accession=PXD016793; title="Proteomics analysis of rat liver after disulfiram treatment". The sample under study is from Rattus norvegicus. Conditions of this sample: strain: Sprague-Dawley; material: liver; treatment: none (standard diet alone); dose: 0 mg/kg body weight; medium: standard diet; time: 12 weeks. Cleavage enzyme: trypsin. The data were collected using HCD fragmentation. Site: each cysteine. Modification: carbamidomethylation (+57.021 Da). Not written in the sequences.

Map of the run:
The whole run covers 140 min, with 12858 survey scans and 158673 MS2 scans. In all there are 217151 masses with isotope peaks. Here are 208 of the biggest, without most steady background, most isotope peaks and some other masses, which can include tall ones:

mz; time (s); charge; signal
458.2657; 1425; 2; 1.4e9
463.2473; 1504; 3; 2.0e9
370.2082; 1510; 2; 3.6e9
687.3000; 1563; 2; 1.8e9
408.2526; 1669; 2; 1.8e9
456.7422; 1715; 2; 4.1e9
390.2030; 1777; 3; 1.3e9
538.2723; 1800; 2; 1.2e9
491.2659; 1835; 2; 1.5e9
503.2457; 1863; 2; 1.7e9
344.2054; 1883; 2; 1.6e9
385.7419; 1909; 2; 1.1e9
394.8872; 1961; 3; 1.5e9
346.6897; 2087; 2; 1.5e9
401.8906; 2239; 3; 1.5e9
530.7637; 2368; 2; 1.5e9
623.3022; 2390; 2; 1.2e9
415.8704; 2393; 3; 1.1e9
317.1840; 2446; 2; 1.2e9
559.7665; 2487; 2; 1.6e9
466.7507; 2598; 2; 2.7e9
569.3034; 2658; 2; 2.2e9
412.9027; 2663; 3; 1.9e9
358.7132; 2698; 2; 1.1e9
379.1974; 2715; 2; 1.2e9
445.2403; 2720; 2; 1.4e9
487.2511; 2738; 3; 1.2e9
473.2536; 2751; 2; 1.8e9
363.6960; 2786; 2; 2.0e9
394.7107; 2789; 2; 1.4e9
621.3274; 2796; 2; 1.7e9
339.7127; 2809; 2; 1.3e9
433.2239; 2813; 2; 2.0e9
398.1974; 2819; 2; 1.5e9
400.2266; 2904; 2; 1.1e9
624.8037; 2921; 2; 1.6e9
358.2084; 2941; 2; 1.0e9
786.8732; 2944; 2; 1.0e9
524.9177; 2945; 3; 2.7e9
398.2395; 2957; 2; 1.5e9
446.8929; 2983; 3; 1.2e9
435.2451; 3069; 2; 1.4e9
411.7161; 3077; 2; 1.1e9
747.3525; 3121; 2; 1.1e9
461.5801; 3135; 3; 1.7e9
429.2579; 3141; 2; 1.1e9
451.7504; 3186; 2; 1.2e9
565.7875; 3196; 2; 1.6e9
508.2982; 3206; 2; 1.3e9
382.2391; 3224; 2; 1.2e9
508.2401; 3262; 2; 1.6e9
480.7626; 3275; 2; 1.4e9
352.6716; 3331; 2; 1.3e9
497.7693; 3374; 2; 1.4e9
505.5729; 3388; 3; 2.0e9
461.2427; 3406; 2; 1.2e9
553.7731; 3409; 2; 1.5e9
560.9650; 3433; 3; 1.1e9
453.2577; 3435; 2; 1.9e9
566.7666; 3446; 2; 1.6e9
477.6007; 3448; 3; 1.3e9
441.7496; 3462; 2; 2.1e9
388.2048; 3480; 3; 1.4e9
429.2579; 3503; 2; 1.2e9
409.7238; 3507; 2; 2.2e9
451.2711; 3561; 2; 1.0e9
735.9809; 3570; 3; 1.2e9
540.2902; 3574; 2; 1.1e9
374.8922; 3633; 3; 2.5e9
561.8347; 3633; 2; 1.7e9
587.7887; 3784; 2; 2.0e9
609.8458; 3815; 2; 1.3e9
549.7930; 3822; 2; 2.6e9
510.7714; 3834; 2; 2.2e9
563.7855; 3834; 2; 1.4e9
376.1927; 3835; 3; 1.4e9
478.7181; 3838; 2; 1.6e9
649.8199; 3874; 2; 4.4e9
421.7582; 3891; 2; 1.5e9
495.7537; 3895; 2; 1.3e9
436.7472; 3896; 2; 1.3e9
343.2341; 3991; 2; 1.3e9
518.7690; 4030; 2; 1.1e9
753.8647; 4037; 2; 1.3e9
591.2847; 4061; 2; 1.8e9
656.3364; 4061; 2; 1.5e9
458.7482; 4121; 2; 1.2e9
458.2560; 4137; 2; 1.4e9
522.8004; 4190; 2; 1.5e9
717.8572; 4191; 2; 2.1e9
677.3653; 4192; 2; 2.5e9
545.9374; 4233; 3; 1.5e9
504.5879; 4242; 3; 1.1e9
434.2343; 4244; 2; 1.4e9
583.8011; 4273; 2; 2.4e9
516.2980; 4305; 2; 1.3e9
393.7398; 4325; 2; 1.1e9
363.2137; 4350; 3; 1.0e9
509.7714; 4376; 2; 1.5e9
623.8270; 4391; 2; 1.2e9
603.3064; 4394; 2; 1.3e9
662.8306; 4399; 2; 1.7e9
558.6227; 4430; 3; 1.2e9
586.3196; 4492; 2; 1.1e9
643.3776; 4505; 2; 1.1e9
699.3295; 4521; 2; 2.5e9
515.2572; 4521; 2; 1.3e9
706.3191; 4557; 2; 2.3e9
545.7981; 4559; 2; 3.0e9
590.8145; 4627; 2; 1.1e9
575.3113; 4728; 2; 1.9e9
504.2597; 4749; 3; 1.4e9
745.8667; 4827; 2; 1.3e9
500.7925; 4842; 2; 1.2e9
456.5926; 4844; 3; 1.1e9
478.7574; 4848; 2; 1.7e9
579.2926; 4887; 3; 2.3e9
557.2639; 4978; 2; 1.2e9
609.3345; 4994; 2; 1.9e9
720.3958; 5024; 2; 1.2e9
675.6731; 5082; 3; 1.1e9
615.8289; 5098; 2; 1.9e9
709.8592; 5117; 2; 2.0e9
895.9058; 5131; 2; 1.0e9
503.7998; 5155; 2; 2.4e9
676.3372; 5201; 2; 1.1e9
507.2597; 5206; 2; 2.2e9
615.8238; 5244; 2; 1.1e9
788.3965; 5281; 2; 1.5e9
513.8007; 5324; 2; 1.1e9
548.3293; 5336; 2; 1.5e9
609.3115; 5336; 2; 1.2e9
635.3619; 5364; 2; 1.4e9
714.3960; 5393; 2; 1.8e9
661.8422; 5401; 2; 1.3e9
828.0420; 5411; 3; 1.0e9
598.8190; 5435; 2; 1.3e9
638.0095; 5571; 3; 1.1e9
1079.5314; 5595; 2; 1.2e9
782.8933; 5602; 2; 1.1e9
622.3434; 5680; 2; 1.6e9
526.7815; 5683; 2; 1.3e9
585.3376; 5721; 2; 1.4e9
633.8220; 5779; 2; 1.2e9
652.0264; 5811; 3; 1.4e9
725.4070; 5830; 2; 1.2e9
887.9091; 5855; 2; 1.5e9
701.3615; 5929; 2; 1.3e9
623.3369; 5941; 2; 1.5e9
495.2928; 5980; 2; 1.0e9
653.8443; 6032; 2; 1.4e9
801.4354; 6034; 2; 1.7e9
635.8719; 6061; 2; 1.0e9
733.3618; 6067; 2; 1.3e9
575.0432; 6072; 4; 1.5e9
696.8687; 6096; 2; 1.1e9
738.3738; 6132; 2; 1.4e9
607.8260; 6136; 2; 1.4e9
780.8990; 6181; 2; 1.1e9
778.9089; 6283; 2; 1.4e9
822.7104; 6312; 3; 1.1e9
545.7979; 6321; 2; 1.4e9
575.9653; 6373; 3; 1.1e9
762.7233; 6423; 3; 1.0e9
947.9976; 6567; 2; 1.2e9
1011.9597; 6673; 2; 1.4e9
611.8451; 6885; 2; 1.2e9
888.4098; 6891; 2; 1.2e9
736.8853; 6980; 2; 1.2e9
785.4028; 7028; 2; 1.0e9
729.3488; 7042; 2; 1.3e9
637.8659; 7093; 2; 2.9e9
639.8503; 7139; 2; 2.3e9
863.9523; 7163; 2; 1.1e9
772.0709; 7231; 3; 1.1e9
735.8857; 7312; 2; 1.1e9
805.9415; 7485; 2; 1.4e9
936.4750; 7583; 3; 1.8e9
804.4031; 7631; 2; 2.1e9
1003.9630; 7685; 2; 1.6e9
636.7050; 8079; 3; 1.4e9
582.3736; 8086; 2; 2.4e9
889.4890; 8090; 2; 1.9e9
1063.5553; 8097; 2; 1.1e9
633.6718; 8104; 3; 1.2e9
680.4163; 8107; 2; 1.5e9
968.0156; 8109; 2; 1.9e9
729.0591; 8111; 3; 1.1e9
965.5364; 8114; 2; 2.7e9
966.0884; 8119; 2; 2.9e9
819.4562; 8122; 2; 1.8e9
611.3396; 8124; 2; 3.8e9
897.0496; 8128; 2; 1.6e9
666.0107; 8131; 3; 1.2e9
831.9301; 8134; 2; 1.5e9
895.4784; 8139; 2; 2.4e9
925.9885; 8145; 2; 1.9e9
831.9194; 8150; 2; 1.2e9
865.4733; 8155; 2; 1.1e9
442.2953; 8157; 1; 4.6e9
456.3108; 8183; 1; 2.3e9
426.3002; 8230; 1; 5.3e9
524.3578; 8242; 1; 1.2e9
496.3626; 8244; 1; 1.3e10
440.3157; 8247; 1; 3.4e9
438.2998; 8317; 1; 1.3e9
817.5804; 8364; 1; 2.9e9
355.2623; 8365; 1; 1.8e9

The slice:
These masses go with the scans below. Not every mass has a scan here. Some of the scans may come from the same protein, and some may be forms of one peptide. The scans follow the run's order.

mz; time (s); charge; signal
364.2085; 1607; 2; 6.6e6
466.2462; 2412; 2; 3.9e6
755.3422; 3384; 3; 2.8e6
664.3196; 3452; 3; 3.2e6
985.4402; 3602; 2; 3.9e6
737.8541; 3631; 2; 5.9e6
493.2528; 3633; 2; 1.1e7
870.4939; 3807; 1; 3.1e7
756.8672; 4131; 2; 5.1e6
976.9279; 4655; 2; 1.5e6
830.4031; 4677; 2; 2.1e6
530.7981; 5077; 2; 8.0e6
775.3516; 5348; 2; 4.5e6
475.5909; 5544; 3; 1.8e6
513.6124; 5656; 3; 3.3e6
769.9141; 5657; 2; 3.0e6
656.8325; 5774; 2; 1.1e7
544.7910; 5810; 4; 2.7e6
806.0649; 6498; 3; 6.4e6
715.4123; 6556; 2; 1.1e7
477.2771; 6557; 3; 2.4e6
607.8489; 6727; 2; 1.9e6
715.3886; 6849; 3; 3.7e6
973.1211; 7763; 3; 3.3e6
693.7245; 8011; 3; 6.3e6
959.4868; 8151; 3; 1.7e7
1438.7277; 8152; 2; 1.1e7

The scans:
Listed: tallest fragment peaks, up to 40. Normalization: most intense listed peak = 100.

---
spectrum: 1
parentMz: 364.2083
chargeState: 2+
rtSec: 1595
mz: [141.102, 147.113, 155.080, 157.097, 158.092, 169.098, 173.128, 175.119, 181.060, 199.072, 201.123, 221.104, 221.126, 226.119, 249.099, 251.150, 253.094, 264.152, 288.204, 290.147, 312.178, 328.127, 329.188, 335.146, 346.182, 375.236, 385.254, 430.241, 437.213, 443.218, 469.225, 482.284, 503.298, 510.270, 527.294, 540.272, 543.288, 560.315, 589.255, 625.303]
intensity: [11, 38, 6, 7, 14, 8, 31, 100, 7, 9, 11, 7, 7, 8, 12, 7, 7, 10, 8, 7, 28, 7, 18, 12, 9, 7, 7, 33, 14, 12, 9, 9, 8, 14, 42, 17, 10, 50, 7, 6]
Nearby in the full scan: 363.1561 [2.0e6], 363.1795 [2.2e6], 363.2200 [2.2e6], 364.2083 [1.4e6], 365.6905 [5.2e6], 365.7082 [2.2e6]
Peak assignments: y1 +R (175.119); y4 +PAS (430.241); y5 +P (527.294); y5^2 (264.152); b2 +VT (201.123); y1-17 (158.092); y5-17 (510.270); a2 (173.128); int(PA-28) (141.102); int(PA) (169.098)
Proposed peptides:
1. VTPPASR (0.75)
2. anything else (0.25)
Source protein: a variant or close relative of RCG21454 (Zbed5, A6J0P3), if the peptide is right

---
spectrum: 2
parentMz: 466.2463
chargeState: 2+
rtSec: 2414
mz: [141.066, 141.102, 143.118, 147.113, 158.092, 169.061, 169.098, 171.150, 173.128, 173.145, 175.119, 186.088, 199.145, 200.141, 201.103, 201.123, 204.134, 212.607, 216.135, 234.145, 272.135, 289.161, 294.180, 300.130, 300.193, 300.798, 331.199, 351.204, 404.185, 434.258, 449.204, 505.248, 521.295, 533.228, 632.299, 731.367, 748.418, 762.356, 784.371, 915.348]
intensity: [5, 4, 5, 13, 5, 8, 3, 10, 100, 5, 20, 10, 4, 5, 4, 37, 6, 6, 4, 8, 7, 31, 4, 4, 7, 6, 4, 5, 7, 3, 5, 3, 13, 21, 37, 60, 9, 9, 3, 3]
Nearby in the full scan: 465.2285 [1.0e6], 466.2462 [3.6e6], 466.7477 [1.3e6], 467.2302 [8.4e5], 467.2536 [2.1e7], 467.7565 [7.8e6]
Peak assignments: y1 +R (175.119); y2 +N (289.161); y3 +D (404.185); y4 +E (533.228); y5 +V (632.299); y6 +V (731.367); b2 +SI (201.123); b3 +V (300.193); y1-17 (158.092); y2-17 (272.135); a2 (173.128); int(VV-28) (171.150); int(VV) (199.145)
Proposed peptides:
1. SIVVEDNR (0.99)
Source protein: Mitochondrial import inner membrane translocase subunit Tim21 (Timm21, Q5U2X7)

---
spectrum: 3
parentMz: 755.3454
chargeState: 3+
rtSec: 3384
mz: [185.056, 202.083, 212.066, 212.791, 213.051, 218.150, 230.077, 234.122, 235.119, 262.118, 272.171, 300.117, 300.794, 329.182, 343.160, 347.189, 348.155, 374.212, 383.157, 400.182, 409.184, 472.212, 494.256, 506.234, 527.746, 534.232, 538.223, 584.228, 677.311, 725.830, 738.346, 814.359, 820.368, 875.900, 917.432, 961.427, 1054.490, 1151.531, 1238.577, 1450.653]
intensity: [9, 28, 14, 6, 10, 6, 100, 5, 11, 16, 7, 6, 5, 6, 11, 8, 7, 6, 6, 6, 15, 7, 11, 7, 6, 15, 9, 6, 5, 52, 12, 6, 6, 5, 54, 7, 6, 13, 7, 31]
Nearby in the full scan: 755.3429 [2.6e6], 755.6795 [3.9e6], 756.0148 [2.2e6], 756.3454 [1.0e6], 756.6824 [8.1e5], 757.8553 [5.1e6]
Peak assignments: y4 (374.212); y8 (820.368); y9 +P (917.432); y10 +H (1054.490); y10^2 (527.746); y11 +P (1151.531); y12 +S (1238.577); y13^2 +D (677.311); y14 +P (1450.653); y14^2 (725.830); y17^2 +SNV (875.900); y19^2 +GN (961.427); b2 +DN (230.077); b3 +L (343.160); b4 +G (400.182); b8 (814.359); b2-18 (212.066); b2-17 (213.051); b4-17 (383.157); b6-17 (584.228); a2 (202.083); int(PH) (235.119); int(PDS) (300.117); int(PDSPH) (534.232)
Proposed peptides:
1. DNLGNSNVPDSPHPTESEAAGR (0.99)
Source protein: Melanoma inhibitory activity protein 2 (Mia2, A0A8I5ZSK4)

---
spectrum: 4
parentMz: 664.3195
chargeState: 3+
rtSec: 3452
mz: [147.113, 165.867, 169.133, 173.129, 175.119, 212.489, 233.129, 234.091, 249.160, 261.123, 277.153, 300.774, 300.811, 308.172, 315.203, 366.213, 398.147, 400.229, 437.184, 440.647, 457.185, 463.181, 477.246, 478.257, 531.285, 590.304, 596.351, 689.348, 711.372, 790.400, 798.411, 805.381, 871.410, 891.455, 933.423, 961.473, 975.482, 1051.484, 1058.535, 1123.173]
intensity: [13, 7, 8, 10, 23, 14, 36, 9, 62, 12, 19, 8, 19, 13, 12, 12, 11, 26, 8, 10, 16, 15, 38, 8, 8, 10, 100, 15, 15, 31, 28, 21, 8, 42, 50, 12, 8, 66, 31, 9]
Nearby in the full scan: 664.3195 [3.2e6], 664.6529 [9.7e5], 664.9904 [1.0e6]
Peak assignments: y1 +R (175.119); y3 +PQ (400.229); y5 +PV (596.351); y6 +D (711.372); y7 +S (798.411); y8 +Y (961.473); y9 +P (1058.535); b4 (457.185); b9 (933.423); int(PYSD) (463.181); int(PPPGQ) (477.246)
Proposed peptides:
1. M(+15.99)TAHPPPGQPYSDPVPQR (0.99)
Source protein: Melanoma inhibitory activity protein 2 (Mia2, A0A8I5ZSK4)

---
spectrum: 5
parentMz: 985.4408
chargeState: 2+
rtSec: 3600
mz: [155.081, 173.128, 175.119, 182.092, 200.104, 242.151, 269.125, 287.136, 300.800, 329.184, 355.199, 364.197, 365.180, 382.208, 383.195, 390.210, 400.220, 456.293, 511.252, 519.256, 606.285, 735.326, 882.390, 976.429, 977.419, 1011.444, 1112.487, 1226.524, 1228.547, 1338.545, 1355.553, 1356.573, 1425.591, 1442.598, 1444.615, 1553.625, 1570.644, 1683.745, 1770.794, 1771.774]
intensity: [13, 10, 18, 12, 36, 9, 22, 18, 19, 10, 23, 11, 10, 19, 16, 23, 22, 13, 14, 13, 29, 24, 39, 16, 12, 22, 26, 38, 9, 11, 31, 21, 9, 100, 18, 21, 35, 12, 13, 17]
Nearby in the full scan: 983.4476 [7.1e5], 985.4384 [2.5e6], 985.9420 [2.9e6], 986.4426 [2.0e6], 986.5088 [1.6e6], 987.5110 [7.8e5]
Peak assignments: y1 +R (175.119); y3 +SQ (390.210); y4 +E (519.256); y5 +S (606.285); y6 +E (735.326); y7 +F (882.390); y8 +E (1011.444); y9 +T (1112.487); y10 +N (1226.524); y11 +E (1355.553); y12 +S (1442.598); y13 +Q (1570.644); y14 +L (1683.745); y15 +S (1770.794); b2 +QA (200.104); b3 +S (287.136); b4 +L (400.220); y11-17 (1338.545); y12-17 (1425.591); y13-17 (1553.625); b2-18 (182.092); b3-18 (269.125); b4-18 (382.208); b4-17 (383.195); b5-17 (511.252); prec-18^2 (976.429); int(LQ) (242.151); int(SLQ) (329.184)
Proposed peptides:
1. QASLQSENTEFESESQR (0.99)
Source protein: Melanoma inhibitory activity protein 2 (Mia2, A0A8I5ZSK4)

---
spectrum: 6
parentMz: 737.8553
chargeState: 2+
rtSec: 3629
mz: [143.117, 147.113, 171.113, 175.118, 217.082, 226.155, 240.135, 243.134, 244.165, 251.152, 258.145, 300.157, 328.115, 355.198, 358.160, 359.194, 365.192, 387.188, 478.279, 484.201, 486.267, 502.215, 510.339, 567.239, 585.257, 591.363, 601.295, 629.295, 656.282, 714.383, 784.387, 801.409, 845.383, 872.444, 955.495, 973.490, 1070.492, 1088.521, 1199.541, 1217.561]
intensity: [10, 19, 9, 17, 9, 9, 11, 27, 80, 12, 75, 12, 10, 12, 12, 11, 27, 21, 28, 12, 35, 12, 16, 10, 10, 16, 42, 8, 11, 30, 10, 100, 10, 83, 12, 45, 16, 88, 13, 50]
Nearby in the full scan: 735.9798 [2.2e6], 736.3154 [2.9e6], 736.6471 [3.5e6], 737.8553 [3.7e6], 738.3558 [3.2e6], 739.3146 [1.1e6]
Peak assignments: y1 +K (147.113); y2 +P (244.165); y4 +NQ (486.267); y5 +D (601.295); y6 +L (714.383); y7 +S (801.409); y8 +A (872.444); y9 +T (973.490); y10 +D (1088.521); y11 +E (1217.561); b3 +SGL (258.145); b4 +E (387.188); b5 +D (502.215); y2-18 (226.155); y3-17 (355.198); y7-17 (784.387); y11-18 (1199.541); b3-18 (240.135); b5-18 (484.201); b6-18 (585.257); b7-18 (656.282); a4 (359.194); int(GL-28) (143.117); int(GL) (171.113); int(DT) (217.082); int(LE) (243.134); int(GLE) (300.157); int(LED) (358.160)
Proposed peptides:
1. SGLEDTASLDNQPK (0.99)
Source protein: Melanoma inhibitory activity protein 2 (Mia2, A0A8I5ZSK4)

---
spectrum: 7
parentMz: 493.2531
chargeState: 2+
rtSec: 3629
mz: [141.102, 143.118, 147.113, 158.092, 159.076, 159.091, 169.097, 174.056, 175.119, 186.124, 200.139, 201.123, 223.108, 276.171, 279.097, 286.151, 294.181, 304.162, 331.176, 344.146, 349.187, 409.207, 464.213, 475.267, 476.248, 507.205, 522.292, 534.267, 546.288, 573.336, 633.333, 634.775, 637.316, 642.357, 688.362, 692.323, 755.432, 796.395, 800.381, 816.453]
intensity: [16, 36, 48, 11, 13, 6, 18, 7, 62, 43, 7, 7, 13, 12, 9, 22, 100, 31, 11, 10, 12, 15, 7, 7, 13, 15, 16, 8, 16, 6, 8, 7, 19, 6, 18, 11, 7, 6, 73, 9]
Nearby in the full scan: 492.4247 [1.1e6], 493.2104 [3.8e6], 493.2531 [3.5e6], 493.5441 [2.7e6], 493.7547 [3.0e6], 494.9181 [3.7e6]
Peak assignments: y1 +K (147.113); y2 +F (294.181); y3 +D (409.207); b6 (692.323); y2-18 (276.171)
Proposed peptides:
1. YIKDGDFK (0.30)
2. TAYQEVFK (0.05)
3. anything else (0.65)
The evidence is split between these peptides.
Source protein: RCG21454 (Zbed5, A6J0P3), if the peptide is right

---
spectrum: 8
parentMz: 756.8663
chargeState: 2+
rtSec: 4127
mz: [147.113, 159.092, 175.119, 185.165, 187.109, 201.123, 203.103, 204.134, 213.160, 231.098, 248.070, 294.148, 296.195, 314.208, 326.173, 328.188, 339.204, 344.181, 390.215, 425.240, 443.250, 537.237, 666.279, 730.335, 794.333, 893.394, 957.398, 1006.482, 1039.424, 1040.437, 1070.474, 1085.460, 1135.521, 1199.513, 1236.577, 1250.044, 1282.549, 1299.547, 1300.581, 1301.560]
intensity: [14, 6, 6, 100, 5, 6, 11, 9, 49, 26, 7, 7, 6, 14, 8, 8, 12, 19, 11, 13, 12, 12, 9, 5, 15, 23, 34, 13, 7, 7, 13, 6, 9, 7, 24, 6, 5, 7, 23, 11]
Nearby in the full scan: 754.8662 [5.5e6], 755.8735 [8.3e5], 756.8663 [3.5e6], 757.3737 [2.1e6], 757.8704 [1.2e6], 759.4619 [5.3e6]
Peak assignments: y1 +K (147.113); y2 +M(+15.99) (294.148); y4 +NE (537.237); y5 +E (666.279); y6 +Q (794.333); y7 +Y (957.398); y8 +L (1070.474); y9 +E (1199.513); y10 +T (1300.581); b2 +VI (213.160); b3 +T (314.208); b4 +E (443.250); y6-64 (730.335); y8-64 (1006.482); y9-64 (1135.521); y10-64 (1236.577); y10-18 (1282.549); b3-18 (296.195); b4-18 (425.240); a2 (185.165); int(TE-28) (203.103); int(TE) (231.098); int(ITE-18) (326.173); int(ITE) (344.181)
Proposed peptides:
1. VITELYQENEM(+15.99)K (0.99)
Source protein: Melanoma inhibitory activity protein 2 (Mia2, A0A8I5ZSK4)

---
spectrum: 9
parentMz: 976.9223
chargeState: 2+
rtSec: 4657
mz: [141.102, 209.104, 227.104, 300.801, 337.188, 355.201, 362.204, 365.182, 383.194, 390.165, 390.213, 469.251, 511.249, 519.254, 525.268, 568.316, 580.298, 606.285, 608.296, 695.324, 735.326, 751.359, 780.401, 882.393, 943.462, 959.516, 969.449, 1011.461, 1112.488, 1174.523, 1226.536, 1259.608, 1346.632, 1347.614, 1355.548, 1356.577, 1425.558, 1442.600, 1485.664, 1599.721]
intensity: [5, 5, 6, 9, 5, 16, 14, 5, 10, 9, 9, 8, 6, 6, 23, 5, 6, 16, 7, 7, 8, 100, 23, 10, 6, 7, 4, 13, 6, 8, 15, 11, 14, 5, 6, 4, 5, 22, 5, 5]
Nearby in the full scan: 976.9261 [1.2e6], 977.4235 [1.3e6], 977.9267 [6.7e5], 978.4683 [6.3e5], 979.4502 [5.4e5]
Against scan 5, this peptide measures about 17.04 Da lighter. The peaks in common include that scan's y4, y5, y6, y7, y9, y10, y11 and y12.
Peak assignments: y3 +SQR (390.213); y4 +E (519.254); y5 +S (606.285); y6 +E (735.326); y7 +F (882.393); y9 +TE (1112.488); y10 +N (1226.536); y11 +E (1355.548); y12 +S (1442.600); b4 (383.194); b5 +Q (511.249); y12-17 (1425.558); b4-18 (365.182)
Proposed peptides:
1. (-17.03)-QASLQSENTEFESESQR (0.90)
Source protein: Melanoma inhibitory activity protein 2 (Mia2, A0A8I5ZSK4)

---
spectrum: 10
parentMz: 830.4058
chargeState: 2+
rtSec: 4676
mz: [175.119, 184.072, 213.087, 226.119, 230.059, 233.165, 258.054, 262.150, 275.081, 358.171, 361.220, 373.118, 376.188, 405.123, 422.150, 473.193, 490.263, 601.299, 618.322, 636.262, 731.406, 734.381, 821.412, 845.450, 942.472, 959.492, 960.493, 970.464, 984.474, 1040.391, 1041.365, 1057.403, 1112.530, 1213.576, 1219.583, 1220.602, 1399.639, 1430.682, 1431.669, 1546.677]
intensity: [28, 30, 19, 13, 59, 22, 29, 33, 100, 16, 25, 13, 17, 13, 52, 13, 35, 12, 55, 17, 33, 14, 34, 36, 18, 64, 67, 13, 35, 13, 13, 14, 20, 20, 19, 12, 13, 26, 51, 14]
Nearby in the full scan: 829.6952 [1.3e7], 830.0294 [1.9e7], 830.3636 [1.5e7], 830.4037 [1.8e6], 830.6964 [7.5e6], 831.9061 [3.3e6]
Peak assignments: y1 +R (175.119); y3 +SV (361.220); y8 (734.381); y9 +S (821.412); y10 +Y (984.474); y11 +Q (1112.530); y12 +T (1213.576); y14 +DA (1399.639); b3 +FLD (376.188); b3-18 (358.171); a2 (233.165)
Proposed peptides:
1. FLDATQYSAAGSSSVR (0.99)
Source protein: Exocyst complex component 4 (Exoc4, Q62824)

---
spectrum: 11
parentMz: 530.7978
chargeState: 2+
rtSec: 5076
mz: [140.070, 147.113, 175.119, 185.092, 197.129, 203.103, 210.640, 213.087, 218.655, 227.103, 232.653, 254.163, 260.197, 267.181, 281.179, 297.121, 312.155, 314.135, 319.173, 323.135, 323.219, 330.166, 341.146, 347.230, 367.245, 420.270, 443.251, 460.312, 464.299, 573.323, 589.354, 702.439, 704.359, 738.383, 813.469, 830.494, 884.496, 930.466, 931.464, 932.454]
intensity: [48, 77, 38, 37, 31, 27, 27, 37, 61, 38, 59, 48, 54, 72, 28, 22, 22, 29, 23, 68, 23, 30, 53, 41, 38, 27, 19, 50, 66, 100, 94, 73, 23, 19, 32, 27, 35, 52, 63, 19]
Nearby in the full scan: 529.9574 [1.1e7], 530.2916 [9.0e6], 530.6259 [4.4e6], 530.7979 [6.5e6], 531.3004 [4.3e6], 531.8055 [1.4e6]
Peak assignments: y1 +K (147.113); y2 +I (260.197); y4 +SL (460.312); y5 +E (589.354); y6 +I (702.439); y7 +Q (830.494); y7-17 (813.469); b2-18 (213.087); b3-18 (341.146); a2 (203.103); int(IES-18) (312.155); int(IES) (330.166); int(IESL) (443.251)
Proposed peptides:
1. ETQIESLIK (0.99)
Source protein: Melanoma inhibitory activity protein 2 (Mia2, A0A8I5ZSK4)
Further peaks fit a co-eluting peptide: LPRPPPPEMPESLK (3+, m/z 529.95): y3 (347.230); b3 (367.245); b4 (464.299); y5 (573.323); y6 (704.359); b8 (884.496); y8 (930.466)

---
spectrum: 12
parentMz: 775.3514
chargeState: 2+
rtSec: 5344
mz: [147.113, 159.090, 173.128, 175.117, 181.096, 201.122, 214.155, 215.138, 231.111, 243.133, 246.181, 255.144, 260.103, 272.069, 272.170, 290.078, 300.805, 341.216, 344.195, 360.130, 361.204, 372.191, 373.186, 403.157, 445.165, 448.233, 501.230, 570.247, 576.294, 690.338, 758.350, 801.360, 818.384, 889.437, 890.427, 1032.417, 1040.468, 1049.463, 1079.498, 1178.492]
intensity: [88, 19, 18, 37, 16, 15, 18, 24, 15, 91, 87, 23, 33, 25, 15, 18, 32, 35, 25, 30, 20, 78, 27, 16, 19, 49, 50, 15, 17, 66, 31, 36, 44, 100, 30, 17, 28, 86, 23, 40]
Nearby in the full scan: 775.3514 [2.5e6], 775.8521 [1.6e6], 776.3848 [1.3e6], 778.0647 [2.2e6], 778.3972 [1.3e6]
Peak assignments: y1 +K (147.113); y2 +V (246.181); y3 +D (361.204); y4 +S (448.233); y5 +Q (576.294); y6 +N (690.338); y7 +Q (818.384); y8 +A (889.437); y9 +C (1049.463); y10 +E (1178.492); b3 +(-17.03)-QFL (372.191); b4 +E (501.230); y7-17 (801.360); y9-17 (1032.417); a2 (231.111); a3 (344.195); int(LE-28) (215.138); int(LE) (243.133); int(EC-18) (272.069); int(EC) (290.078); int(CAQ) (360.130); int(NQSD) (445.165)
Proposed peptides:
1. (-17.03)-QFLECAQNQSDVK (0.99)
Source protein: RCG21454 (Zbed5, A6J0P3)

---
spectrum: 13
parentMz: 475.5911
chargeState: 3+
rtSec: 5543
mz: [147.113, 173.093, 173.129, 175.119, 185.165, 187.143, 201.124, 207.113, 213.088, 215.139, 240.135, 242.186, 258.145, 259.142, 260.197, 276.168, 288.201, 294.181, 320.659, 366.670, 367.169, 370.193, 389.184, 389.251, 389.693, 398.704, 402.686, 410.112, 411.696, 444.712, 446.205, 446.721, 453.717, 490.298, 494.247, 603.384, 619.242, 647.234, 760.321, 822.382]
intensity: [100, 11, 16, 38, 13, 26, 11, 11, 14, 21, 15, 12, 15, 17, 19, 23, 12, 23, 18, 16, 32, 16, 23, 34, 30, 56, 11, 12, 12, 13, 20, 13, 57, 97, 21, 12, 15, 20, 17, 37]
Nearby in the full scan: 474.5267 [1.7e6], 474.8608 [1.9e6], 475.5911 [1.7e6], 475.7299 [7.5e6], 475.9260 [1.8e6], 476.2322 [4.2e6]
Peak assignments: y1 +R (175.119); y2 +T (276.168); y3 +I (389.251); y4 +T (490.298); y5 +L (603.384); b4 (494.247); b7 +VND (822.382); b7^2 (411.696); y2-17 (259.142); b7-18^2 (402.686)
Proposed peptides:
1. KMSFVNDLTITR (0.99)
Source protein: Adipocyte plasma membrane-associated protein (Apmap, Q7TP48)

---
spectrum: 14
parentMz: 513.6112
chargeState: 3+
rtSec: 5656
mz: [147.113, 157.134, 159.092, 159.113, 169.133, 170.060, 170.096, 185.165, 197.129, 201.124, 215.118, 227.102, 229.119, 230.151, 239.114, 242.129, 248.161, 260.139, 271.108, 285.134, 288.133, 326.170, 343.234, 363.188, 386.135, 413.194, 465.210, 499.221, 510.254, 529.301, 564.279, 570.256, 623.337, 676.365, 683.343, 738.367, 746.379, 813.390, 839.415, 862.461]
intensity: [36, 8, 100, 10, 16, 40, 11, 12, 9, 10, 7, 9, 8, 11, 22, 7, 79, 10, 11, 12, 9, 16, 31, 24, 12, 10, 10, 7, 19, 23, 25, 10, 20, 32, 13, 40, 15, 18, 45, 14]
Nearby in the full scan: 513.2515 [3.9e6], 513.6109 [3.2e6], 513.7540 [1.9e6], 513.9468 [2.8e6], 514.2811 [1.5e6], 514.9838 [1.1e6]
Peak assignments: y1 +K (147.113); y3 +PV (343.234); y5 +GE (529.301); y6 +F (676.365); y8 +SV (862.461); b2 +TH (239.114); b4 +PE (465.210); b5 +V (564.279); b7-18 (746.379); int(PEV) (326.170)
Proposed peptides:
1. THPEVISVFGEPVK (0.99)
Source protein: Mitochondrial import inner membrane translocase subunit Tim21 (Timm21, Q5U2X7)
Further peaks fit a co-eluting peptide: WTDLFDTK (2+, m/z 513.25): y2 (248.161); b2 (288.133); y3 (363.188); y4 (510.254); y5 (623.337); y6 (738.367); y7 (839.415)

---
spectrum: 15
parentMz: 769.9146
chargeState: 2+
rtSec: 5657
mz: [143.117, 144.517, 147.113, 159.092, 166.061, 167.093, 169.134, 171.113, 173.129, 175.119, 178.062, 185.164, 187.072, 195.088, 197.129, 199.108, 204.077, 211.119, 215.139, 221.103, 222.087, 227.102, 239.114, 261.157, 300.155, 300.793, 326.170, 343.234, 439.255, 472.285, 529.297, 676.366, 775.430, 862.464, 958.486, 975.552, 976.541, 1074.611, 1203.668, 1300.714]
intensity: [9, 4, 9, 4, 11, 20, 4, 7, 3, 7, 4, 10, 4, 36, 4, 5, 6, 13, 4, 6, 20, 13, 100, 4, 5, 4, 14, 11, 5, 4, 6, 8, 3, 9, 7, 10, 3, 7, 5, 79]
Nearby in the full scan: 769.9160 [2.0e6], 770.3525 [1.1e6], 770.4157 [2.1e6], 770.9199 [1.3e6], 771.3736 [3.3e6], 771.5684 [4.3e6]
The same neutral mass as scan 14, in a different charge state and at about the same time. The peaks in common include that scan's b2, y1, y3, y5, y6 and y8.
Peak assignments: y1 +K (147.113); y3 +PV (343.234); y5 +GE (529.297); y6 +F (676.366); y7 +V (775.430); y8 +S (862.464); y9 +I (975.552); y10 +V (1074.611); y11 +E (1203.668); y12 +P (1300.714); b2 +TH (239.114); b2-18 (221.103); a2 (211.119); int(PV-28) (169.134); int(GE) (187.072); int(PV) (197.129); int(PE-28) (199.108); int(PE) (227.102); int(PEV) (326.170); int(PEVI) (439.255)
Proposed peptides:
1. THPEVISVFGEPVK (0.99)
Source protein: Mitochondrial import inner membrane translocase subunit Tim21 (Timm21, Q5U2X7)

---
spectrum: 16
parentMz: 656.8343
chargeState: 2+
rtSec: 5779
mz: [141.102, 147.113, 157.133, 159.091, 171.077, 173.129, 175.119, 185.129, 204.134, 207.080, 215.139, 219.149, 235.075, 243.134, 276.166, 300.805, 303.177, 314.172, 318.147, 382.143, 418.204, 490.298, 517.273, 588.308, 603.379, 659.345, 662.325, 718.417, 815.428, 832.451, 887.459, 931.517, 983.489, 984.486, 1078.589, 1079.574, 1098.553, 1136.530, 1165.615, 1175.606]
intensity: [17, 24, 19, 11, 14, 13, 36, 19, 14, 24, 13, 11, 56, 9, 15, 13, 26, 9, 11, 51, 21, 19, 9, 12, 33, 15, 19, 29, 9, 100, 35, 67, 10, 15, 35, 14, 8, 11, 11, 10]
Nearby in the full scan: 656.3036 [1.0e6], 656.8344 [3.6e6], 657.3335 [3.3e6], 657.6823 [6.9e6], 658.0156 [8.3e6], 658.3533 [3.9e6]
Against scan 13, the neutral mass is about 112.10 Da lighter. Shared peaks include that scan's y1, y2, y4 and y5. Shifted by that mass: scan 13's b4 to 382.143 (b3 here).
Peak assignments: y1 +R (175.119); y2 +T (276.166); y4 +TI (490.298); y5 +L (603.379); y6 +D (718.417); y7 +N (832.451); y8 +V (931.517); y9 +F (1078.589); y10 +S (1165.615); b2 +M(+15.99)S (235.075); b3 +F (382.143); y7-17 (815.428); b2-64 (171.077); b3-64 (318.147); a2 (207.080); int(LT) (215.139)
Proposed peptides:
1. M(+15.99)SFVNDLTITR (0.99)
Source protein: Adipocyte plasma membrane-associated protein (Apmap, Q7TP48)
Further peaks fit a co-eluting peptide: LASTLVHLGEYQAAVDGAR (3+, m/z 657.68): b2 (185.129); y3 (303.177); y4 (418.204); y5 (517.273); y6 (588.308); y7 (659.345); y11 (1136.530)

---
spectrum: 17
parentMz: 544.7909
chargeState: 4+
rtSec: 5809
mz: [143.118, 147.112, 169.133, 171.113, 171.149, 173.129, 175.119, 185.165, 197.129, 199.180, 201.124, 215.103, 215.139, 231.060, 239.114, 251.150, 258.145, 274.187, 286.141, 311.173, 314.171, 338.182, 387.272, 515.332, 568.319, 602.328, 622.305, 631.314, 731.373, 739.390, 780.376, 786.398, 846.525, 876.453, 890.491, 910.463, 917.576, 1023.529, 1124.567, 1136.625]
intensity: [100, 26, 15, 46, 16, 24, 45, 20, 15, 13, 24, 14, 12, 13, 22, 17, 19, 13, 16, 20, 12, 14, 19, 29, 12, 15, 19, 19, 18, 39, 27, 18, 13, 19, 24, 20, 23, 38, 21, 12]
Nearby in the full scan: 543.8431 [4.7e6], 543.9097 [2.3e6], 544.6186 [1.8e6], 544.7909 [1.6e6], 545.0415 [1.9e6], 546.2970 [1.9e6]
Peak assignments: y1 +R (175.119); y2 +V (274.187); y3 +L (387.272); y4 +Q (515.332); y7 +EEH (910.463)
Proposed peptides:
1. TKDDLEVTHLIEEHQLVR isolated at M+1 (0.90)
Source protein: Ro60, Y RNA binding protein (Ro60, A0ABK0LK12)

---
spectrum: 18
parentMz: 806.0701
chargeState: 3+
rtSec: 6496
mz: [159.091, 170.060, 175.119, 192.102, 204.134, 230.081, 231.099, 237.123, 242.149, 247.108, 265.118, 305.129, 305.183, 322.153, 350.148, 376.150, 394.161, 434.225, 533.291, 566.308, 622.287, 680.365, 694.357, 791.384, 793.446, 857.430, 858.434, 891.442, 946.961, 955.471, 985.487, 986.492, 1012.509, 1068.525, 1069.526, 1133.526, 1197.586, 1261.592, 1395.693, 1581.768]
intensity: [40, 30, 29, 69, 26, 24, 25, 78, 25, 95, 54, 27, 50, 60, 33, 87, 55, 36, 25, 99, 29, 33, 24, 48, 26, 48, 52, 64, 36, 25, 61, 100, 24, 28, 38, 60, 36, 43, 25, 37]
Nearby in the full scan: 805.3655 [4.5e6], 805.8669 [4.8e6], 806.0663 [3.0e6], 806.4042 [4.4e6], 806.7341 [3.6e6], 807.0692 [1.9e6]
Peak assignments: y2 +GK (204.134); y3 +T (305.183); y4 +E (434.225); y5 +V (533.291); y6 +F (680.365); y7 +L (793.446); y12 (1395.693); y14 +GE (1581.768); y14^2 (791.384); y16^2 +SL (891.442); y17^2 +Q (955.471); b2 +YT (265.118); b3 +E (394.161); y17-17^2 (946.961); b2-18 (247.108); b3-18 (376.150); a2 (237.123); int(TE) (231.099); int(LQ) (242.149)
Proposed peptides:
1. YTELQSLGETDEEKLFVETGK (0.90)
Source protein: Small ribosomal subunit protein mS23 (Mrps23, D3ZIN7)

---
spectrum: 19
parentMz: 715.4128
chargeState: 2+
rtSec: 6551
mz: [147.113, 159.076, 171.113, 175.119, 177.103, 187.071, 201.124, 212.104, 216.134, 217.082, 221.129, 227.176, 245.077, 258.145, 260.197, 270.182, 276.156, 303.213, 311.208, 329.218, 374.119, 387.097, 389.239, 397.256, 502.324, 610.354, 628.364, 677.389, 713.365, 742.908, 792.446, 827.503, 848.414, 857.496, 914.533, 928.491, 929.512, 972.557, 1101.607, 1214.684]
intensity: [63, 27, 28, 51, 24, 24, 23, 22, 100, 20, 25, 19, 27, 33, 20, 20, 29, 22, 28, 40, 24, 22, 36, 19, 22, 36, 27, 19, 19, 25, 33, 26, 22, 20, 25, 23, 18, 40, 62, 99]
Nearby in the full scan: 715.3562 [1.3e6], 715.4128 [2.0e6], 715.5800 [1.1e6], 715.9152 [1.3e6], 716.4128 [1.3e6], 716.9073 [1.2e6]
Peak assignments: y1 +K (147.113); y2 +E (276.156); y3 +L (389.239); y4 +L (502.324); y8 (972.557); y9 +E (1101.607); y10 +L (1214.684); b2 +SK (216.134); b3 +L (329.218); b8 (928.491); y2-18 (258.145); b3-18 (311.208); int(ED-28) (217.082); int(IL) (227.176); int(ED) (245.077); int(EDE) (374.119)
Proposed peptides:
1. SKLEDEILLLEK (0.99)
Source protein: Melanoma inhibitory activity protein 2 (Mia2, A0A8I5ZSK4)

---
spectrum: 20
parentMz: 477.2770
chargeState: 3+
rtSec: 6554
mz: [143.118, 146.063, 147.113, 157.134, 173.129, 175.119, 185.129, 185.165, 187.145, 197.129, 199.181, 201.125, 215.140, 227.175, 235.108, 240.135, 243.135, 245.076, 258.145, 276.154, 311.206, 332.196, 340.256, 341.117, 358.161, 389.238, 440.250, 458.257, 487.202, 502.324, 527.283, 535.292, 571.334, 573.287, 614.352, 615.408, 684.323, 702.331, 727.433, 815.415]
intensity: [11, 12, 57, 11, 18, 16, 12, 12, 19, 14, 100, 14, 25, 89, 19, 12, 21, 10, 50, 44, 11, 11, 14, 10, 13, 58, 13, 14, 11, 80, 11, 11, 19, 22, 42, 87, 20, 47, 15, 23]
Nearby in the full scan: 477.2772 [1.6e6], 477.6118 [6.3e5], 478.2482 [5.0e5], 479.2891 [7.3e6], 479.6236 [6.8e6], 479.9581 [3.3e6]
The same neutral mass as scan 19, in a different charge state and at about the same time. The peaks in common include that scan's y1, y2, y3 and y4.
Peak assignments: y1 +K (147.113); y2 +E (276.154); y3 +L (389.238); y4 +L (502.324); y5 +L (615.408); b4 (458.257); b5 +D (573.287); b6 +E (702.331); b7 +I (815.415); y2-18 (258.145); b3-18 (311.206); b4-18 (440.250); b6-18 (684.323); int(IL-28) (199.181); int(LE-28) (215.140); int(IL) (227.175); int(LE) (243.135); int(ED) (245.076); int(LED) (358.161); int(LEDE) (487.202)
Proposed peptides:
1. SKLEDEILLLEK (0.99)
Source protein: Melanoma inhibitory activity protein 2 (Mia2, A0A8I5ZSK4)

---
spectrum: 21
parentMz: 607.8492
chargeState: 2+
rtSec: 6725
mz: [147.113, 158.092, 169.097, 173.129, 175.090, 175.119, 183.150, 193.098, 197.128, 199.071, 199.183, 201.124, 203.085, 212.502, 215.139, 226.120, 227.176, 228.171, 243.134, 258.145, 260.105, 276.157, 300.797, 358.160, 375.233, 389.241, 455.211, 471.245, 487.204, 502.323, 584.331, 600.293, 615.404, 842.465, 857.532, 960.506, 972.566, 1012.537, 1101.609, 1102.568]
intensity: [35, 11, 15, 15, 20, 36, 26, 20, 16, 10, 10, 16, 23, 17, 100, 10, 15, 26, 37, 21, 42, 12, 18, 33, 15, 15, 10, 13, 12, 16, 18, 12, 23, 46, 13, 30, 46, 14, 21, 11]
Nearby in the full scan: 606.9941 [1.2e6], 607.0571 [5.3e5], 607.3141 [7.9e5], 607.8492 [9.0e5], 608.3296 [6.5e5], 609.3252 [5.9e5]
Against scan 20, the neutral mass is about 215.13 Da lighter. Shared peaks include that scan's y1, y2, y3, y4 and y5. Shifted by that mass: that scan's b4 to 243.134 (b2 here), b5 to 358.160 (b3 here), b6 to 487.204 (b4 here), b7 to 600.293 (b5 here).
Peak assignments: y1 +K (147.113); y2 +E (276.157); y3 +L (389.241); y4 +L (502.323); y5 +L (615.404); y7 +EI (857.532); y8 +D (972.566); y9 +E (1101.609); b2 +LE (243.134); b3 +D (358.160); b4 +E (487.204); b5 +I (600.293); y2-18 (258.145); a2 (215.139); int(IL) (227.176); int(DEIL) (471.245)
Proposed peptides:
1. LEDEILLLEK (0.99)
Source protein: Melanoma inhibitory activity protein 2 (Mia2, A0A8I5ZSK4)

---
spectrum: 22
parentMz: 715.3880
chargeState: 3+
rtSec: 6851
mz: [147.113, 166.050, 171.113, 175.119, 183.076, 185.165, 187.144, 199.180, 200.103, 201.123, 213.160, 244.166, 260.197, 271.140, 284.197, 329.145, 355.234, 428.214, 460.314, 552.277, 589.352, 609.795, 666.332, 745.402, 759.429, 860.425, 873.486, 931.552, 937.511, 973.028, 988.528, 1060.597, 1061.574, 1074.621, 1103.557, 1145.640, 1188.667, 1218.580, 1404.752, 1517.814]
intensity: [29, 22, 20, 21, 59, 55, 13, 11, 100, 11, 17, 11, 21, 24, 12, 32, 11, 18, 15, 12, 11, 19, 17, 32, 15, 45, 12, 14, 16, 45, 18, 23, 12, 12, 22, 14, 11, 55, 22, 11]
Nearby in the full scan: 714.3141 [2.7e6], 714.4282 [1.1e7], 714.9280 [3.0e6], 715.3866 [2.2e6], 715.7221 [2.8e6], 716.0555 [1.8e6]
Against scan 11, the neutral mass is about 1083.56 Da heavier. The peaks in common include scan 11's y1, y2, y4 and y5.
Peak assignments: y1 +K (147.113); y2 +I (260.197); y3^2 +L (187.144); y4 +S (460.314); y5 +E (589.352); y8 +TQI (931.552); y9 +E (1060.597); y12 +SEK (1404.752); y13^2 +L (759.429); y16^2 +EQV (937.511); y17^2 +A (973.028); b2 +AQ (200.103); b3 +A (271.140); b2-17 (183.076); int(VL-28) (185.165); int(LS) (201.123); int(VL) (213.160); int(QAE) (329.145); int(AEQV) (428.214)
Proposed peptides:
1. AQAEQVLSEKETQIESLIK (0.99)
Source protein: Melanoma inhibitory activity protein 2 (Mia2, A0A8I5ZSK4)

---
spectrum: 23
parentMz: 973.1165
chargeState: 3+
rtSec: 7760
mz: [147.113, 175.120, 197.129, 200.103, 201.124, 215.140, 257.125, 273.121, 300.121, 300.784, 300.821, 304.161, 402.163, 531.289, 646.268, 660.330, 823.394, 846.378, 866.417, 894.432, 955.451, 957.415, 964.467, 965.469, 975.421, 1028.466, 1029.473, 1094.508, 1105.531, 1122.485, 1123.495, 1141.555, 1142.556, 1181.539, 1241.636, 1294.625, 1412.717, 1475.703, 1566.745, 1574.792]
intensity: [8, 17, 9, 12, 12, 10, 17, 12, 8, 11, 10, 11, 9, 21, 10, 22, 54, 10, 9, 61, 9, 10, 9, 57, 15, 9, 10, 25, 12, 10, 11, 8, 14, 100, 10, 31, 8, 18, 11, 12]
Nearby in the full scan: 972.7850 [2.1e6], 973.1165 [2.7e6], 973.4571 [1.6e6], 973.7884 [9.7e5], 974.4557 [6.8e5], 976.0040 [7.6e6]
Peak assignments: y1 +R (175.120); y2 +E (304.161); y4 +NL (531.289); y5 +E (660.330); y6 +Y (823.394); y7 +A (894.432); y8 +A (965.469); y9 +E (1094.508); y10 +S (1181.539); y11 +I (1294.625); y14 +GSQ (1566.745); b6 (646.268); b8 +SL (846.378); b9 +E (975.421); b10 +F (1122.485); b3-18 (300.121); b9-18 (957.415); int(AQ) (200.103); int(SL) (201.124); int(GSQ) (273.121); int(EGSQ) (402.163); b10 iso1 (1123.495)
Proposed peptides:
1. ESTEAQSLEFVEGSQISEAAYENLER isolated at M+1 (0.98)
Source protein: Melanoma inhibitory activity protein 2 (Mia2, A0A8I5ZSK4)

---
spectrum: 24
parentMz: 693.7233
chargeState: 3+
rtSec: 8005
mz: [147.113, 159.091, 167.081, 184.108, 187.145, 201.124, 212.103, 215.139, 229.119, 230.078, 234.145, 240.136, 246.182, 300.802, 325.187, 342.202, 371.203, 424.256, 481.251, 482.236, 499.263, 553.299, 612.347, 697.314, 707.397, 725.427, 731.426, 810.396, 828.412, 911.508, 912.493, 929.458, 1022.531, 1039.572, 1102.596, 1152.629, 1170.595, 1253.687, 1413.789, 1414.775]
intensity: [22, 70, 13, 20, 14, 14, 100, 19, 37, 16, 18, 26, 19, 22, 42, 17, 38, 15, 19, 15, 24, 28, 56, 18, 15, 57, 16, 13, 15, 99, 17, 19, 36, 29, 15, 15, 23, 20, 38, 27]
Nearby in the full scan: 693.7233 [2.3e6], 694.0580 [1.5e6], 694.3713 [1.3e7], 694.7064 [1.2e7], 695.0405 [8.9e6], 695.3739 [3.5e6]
Peak assignments: y1 +K (147.113); y2 +S (234.145); y5 +AHG (499.263); y6 +L (612.347); y7 +L (725.427); y5-18 (481.251); y5-17 (482.236)
Proposed peptides:
1. AVVEDDLRLLVMLLAHGSK (0.90)
Source protein: Arf-GAP with GTPase, ANK repeat and PH domain-containing protein 3 (Agap3, A0A0G2K2D4)

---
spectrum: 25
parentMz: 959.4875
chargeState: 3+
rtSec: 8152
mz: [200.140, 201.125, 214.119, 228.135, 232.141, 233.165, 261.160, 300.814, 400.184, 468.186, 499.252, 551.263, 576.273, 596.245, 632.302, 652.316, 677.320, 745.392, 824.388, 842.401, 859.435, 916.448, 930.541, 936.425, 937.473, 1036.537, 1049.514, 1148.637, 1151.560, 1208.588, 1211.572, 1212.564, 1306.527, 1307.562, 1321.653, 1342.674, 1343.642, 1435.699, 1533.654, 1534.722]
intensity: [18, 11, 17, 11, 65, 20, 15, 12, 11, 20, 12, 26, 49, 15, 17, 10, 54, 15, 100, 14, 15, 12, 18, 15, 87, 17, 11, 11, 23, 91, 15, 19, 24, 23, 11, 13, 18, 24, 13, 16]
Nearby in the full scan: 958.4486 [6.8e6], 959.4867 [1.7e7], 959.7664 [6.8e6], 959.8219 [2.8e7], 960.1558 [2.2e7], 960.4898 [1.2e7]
Peak assignments: y2 +GR (232.141); y6 (576.273); y7 +T (677.320); y8 +F (824.388); y9 +L (937.473); y10 +V (1036.537); y11 +D (1151.560); y12 +G (1208.588); y13 +I (1321.653); y14 +N (1435.699); b2 +LF (261.160); b5 +ENQ (632.302); b6 +L (745.392); b7 +N (859.435); b8 +G (916.448); b12 (1342.674); b7-17 (842.401); b11-18 (1211.572); b11-17 (1212.564); a2 (233.165); int(LN-28) (200.140); int(SI) (201.125); int(VN) (214.119); int(LN) (228.135); int(NIGD) (400.184)
Proposed peptides:
1. LFENQLNGPESIVNIGDVLFTGTADGR (0.99)
Source protein: Adipocyte plasma membrane-associated protein (Apmap, Q7TP48)

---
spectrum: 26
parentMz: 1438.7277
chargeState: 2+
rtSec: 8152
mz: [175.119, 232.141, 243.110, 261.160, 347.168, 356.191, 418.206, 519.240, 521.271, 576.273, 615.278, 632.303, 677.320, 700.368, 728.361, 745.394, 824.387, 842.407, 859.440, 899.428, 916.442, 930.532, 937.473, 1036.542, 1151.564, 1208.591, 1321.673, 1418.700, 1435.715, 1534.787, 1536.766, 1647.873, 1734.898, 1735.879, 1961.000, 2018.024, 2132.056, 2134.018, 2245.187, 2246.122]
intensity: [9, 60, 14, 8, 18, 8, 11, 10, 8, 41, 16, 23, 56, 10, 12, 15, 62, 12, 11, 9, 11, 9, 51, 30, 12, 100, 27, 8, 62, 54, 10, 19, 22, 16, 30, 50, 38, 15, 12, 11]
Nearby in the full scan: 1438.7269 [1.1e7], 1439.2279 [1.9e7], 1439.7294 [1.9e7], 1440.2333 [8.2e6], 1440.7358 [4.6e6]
The same neutral mass as scan 25, in a different charge state and at about the same time. The peaks in common include scan 25's y7, y8, y9, y10, y11, y12, y13 and y14.
Peak assignments: y1 +R (175.119); y2 +G (232.141); y3 +D (347.168); y4 +A (418.206); y6 +GT (576.273); y7 +T (677.320); y8 +F (824.387); y9 +L (937.473); y10 +V (1036.542); y11 +D (1151.564); y12 +G (1208.591); y13 +I (1321.673); y14 +N (1435.715); y15 +V (1534.787); y16 +I (1647.873); y17 +S (1734.898); y19 +PE (1961.000); y20 +G (2018.024); y21 +N (2132.056); b2 +LF (261.160); b5 +ENQ (632.303); b6 +L (745.394); b7 +N (859.440); b8 +G (916.442); y14-17 (1418.700); b5-17 (615.278); b6-17 (728.361); b7-17 (842.407); b8-17 (899.428); int(NQ) (243.110); int(NQL) (356.191)
Proposed peptides:
1. LFENQLNGPESIVNIGDVLFTGTADGR (0.99)
Source protein: Adipocyte plasma membrane-associated protein (Apmap, Q7TP48)

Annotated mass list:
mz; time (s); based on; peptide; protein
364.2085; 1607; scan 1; VTPPASR (uncertain); a variant or close relative of Zbed5, if the peptide is right
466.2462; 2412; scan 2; SIVVEDNR; Timm21
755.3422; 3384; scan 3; DNLGNSNVPDSPHPTESEAAGR; Mia2
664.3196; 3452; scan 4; M(+15.99)TAHPPPGQPYSDPVPQR; Mia2
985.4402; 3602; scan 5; QASLQSENTEFESESQR; Mia2
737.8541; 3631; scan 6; SGLEDTASLDNQPK; Mia2
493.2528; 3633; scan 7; YIKDGDFK (only a guess); Zbed5, if the peptide is right
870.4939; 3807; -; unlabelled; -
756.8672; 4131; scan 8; VITELYQENEM(+15.99)K; Mia2
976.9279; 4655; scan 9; (-17.03)-QASLQSENTEFESESQR; Mia2
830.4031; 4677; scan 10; FLDATQYSAAGSSSVR; Exoc4
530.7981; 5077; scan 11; ETQIESLIK; Mia2
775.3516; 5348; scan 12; (-17.03)-QFLECAQNQSDVK; Zbed5
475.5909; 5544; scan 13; KMSFVNDLTITR; Apmap
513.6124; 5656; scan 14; THPEVISVFGEPVK; Timm21
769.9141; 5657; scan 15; THPEVISVFGEPVK; Timm21
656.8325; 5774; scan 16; M(+15.99)SFVNDLTITR; Apmap
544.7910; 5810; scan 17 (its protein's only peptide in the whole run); TKDDLEVTHLIEEHQLVR isolated at M+1; Ro60 (rests on one peptide)
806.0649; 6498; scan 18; YTELQSLGETDEEKLFVETGK; Mrps23
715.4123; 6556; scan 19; SKLEDEILLLEK; Mia2
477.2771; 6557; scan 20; SKLEDEILLLEK; Mia2
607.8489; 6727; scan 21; LEDEILLLEK; Mia2
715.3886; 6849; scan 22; AQAEQVLSEKETQIESLIK; Mia2
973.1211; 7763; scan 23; ESTEAQSLEFVEGSQISEAAYENLER isolated at M+1; Mia2
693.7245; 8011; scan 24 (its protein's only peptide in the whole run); AVVEDDLRLLVMLLAHGSK; Agap3 (rests on one peptide)
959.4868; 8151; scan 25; LFENQLNGPESIVNIGDVLFTGTADGR; Apmap
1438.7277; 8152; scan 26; LFENQLNGPESIVNIGDVLFTGTADGR; Apmap

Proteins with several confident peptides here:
- Scans 2, 14 and 15: 2 peptides of Mitochondrial import inner membrane translocase subunit Tim21 (Timm21, Q5U2X7). These scans cover residues 150-163 and 234-241 of its 245 residues.
- Scans 3, 4, 5, 6, 8, 9, 11, 19, 20, 21, 22 and 23: 10 peptides of Melanoma inhibitory activity protein 2 (Mia2, A0A8I5ZSK4). These scans cover residues 715-740, 743-754, 855-873, 901-914, 965-981, 988-999, 1208-1225 and 1270-1291 of its 1405 residues.
- Scans 13, 16, 25 and 26: 3 peptides of Adipocyte plasma membrane-associated protein (Apmap, Q7TP48). These scans cover residues 54-80 and 156-167 of its 376 residues.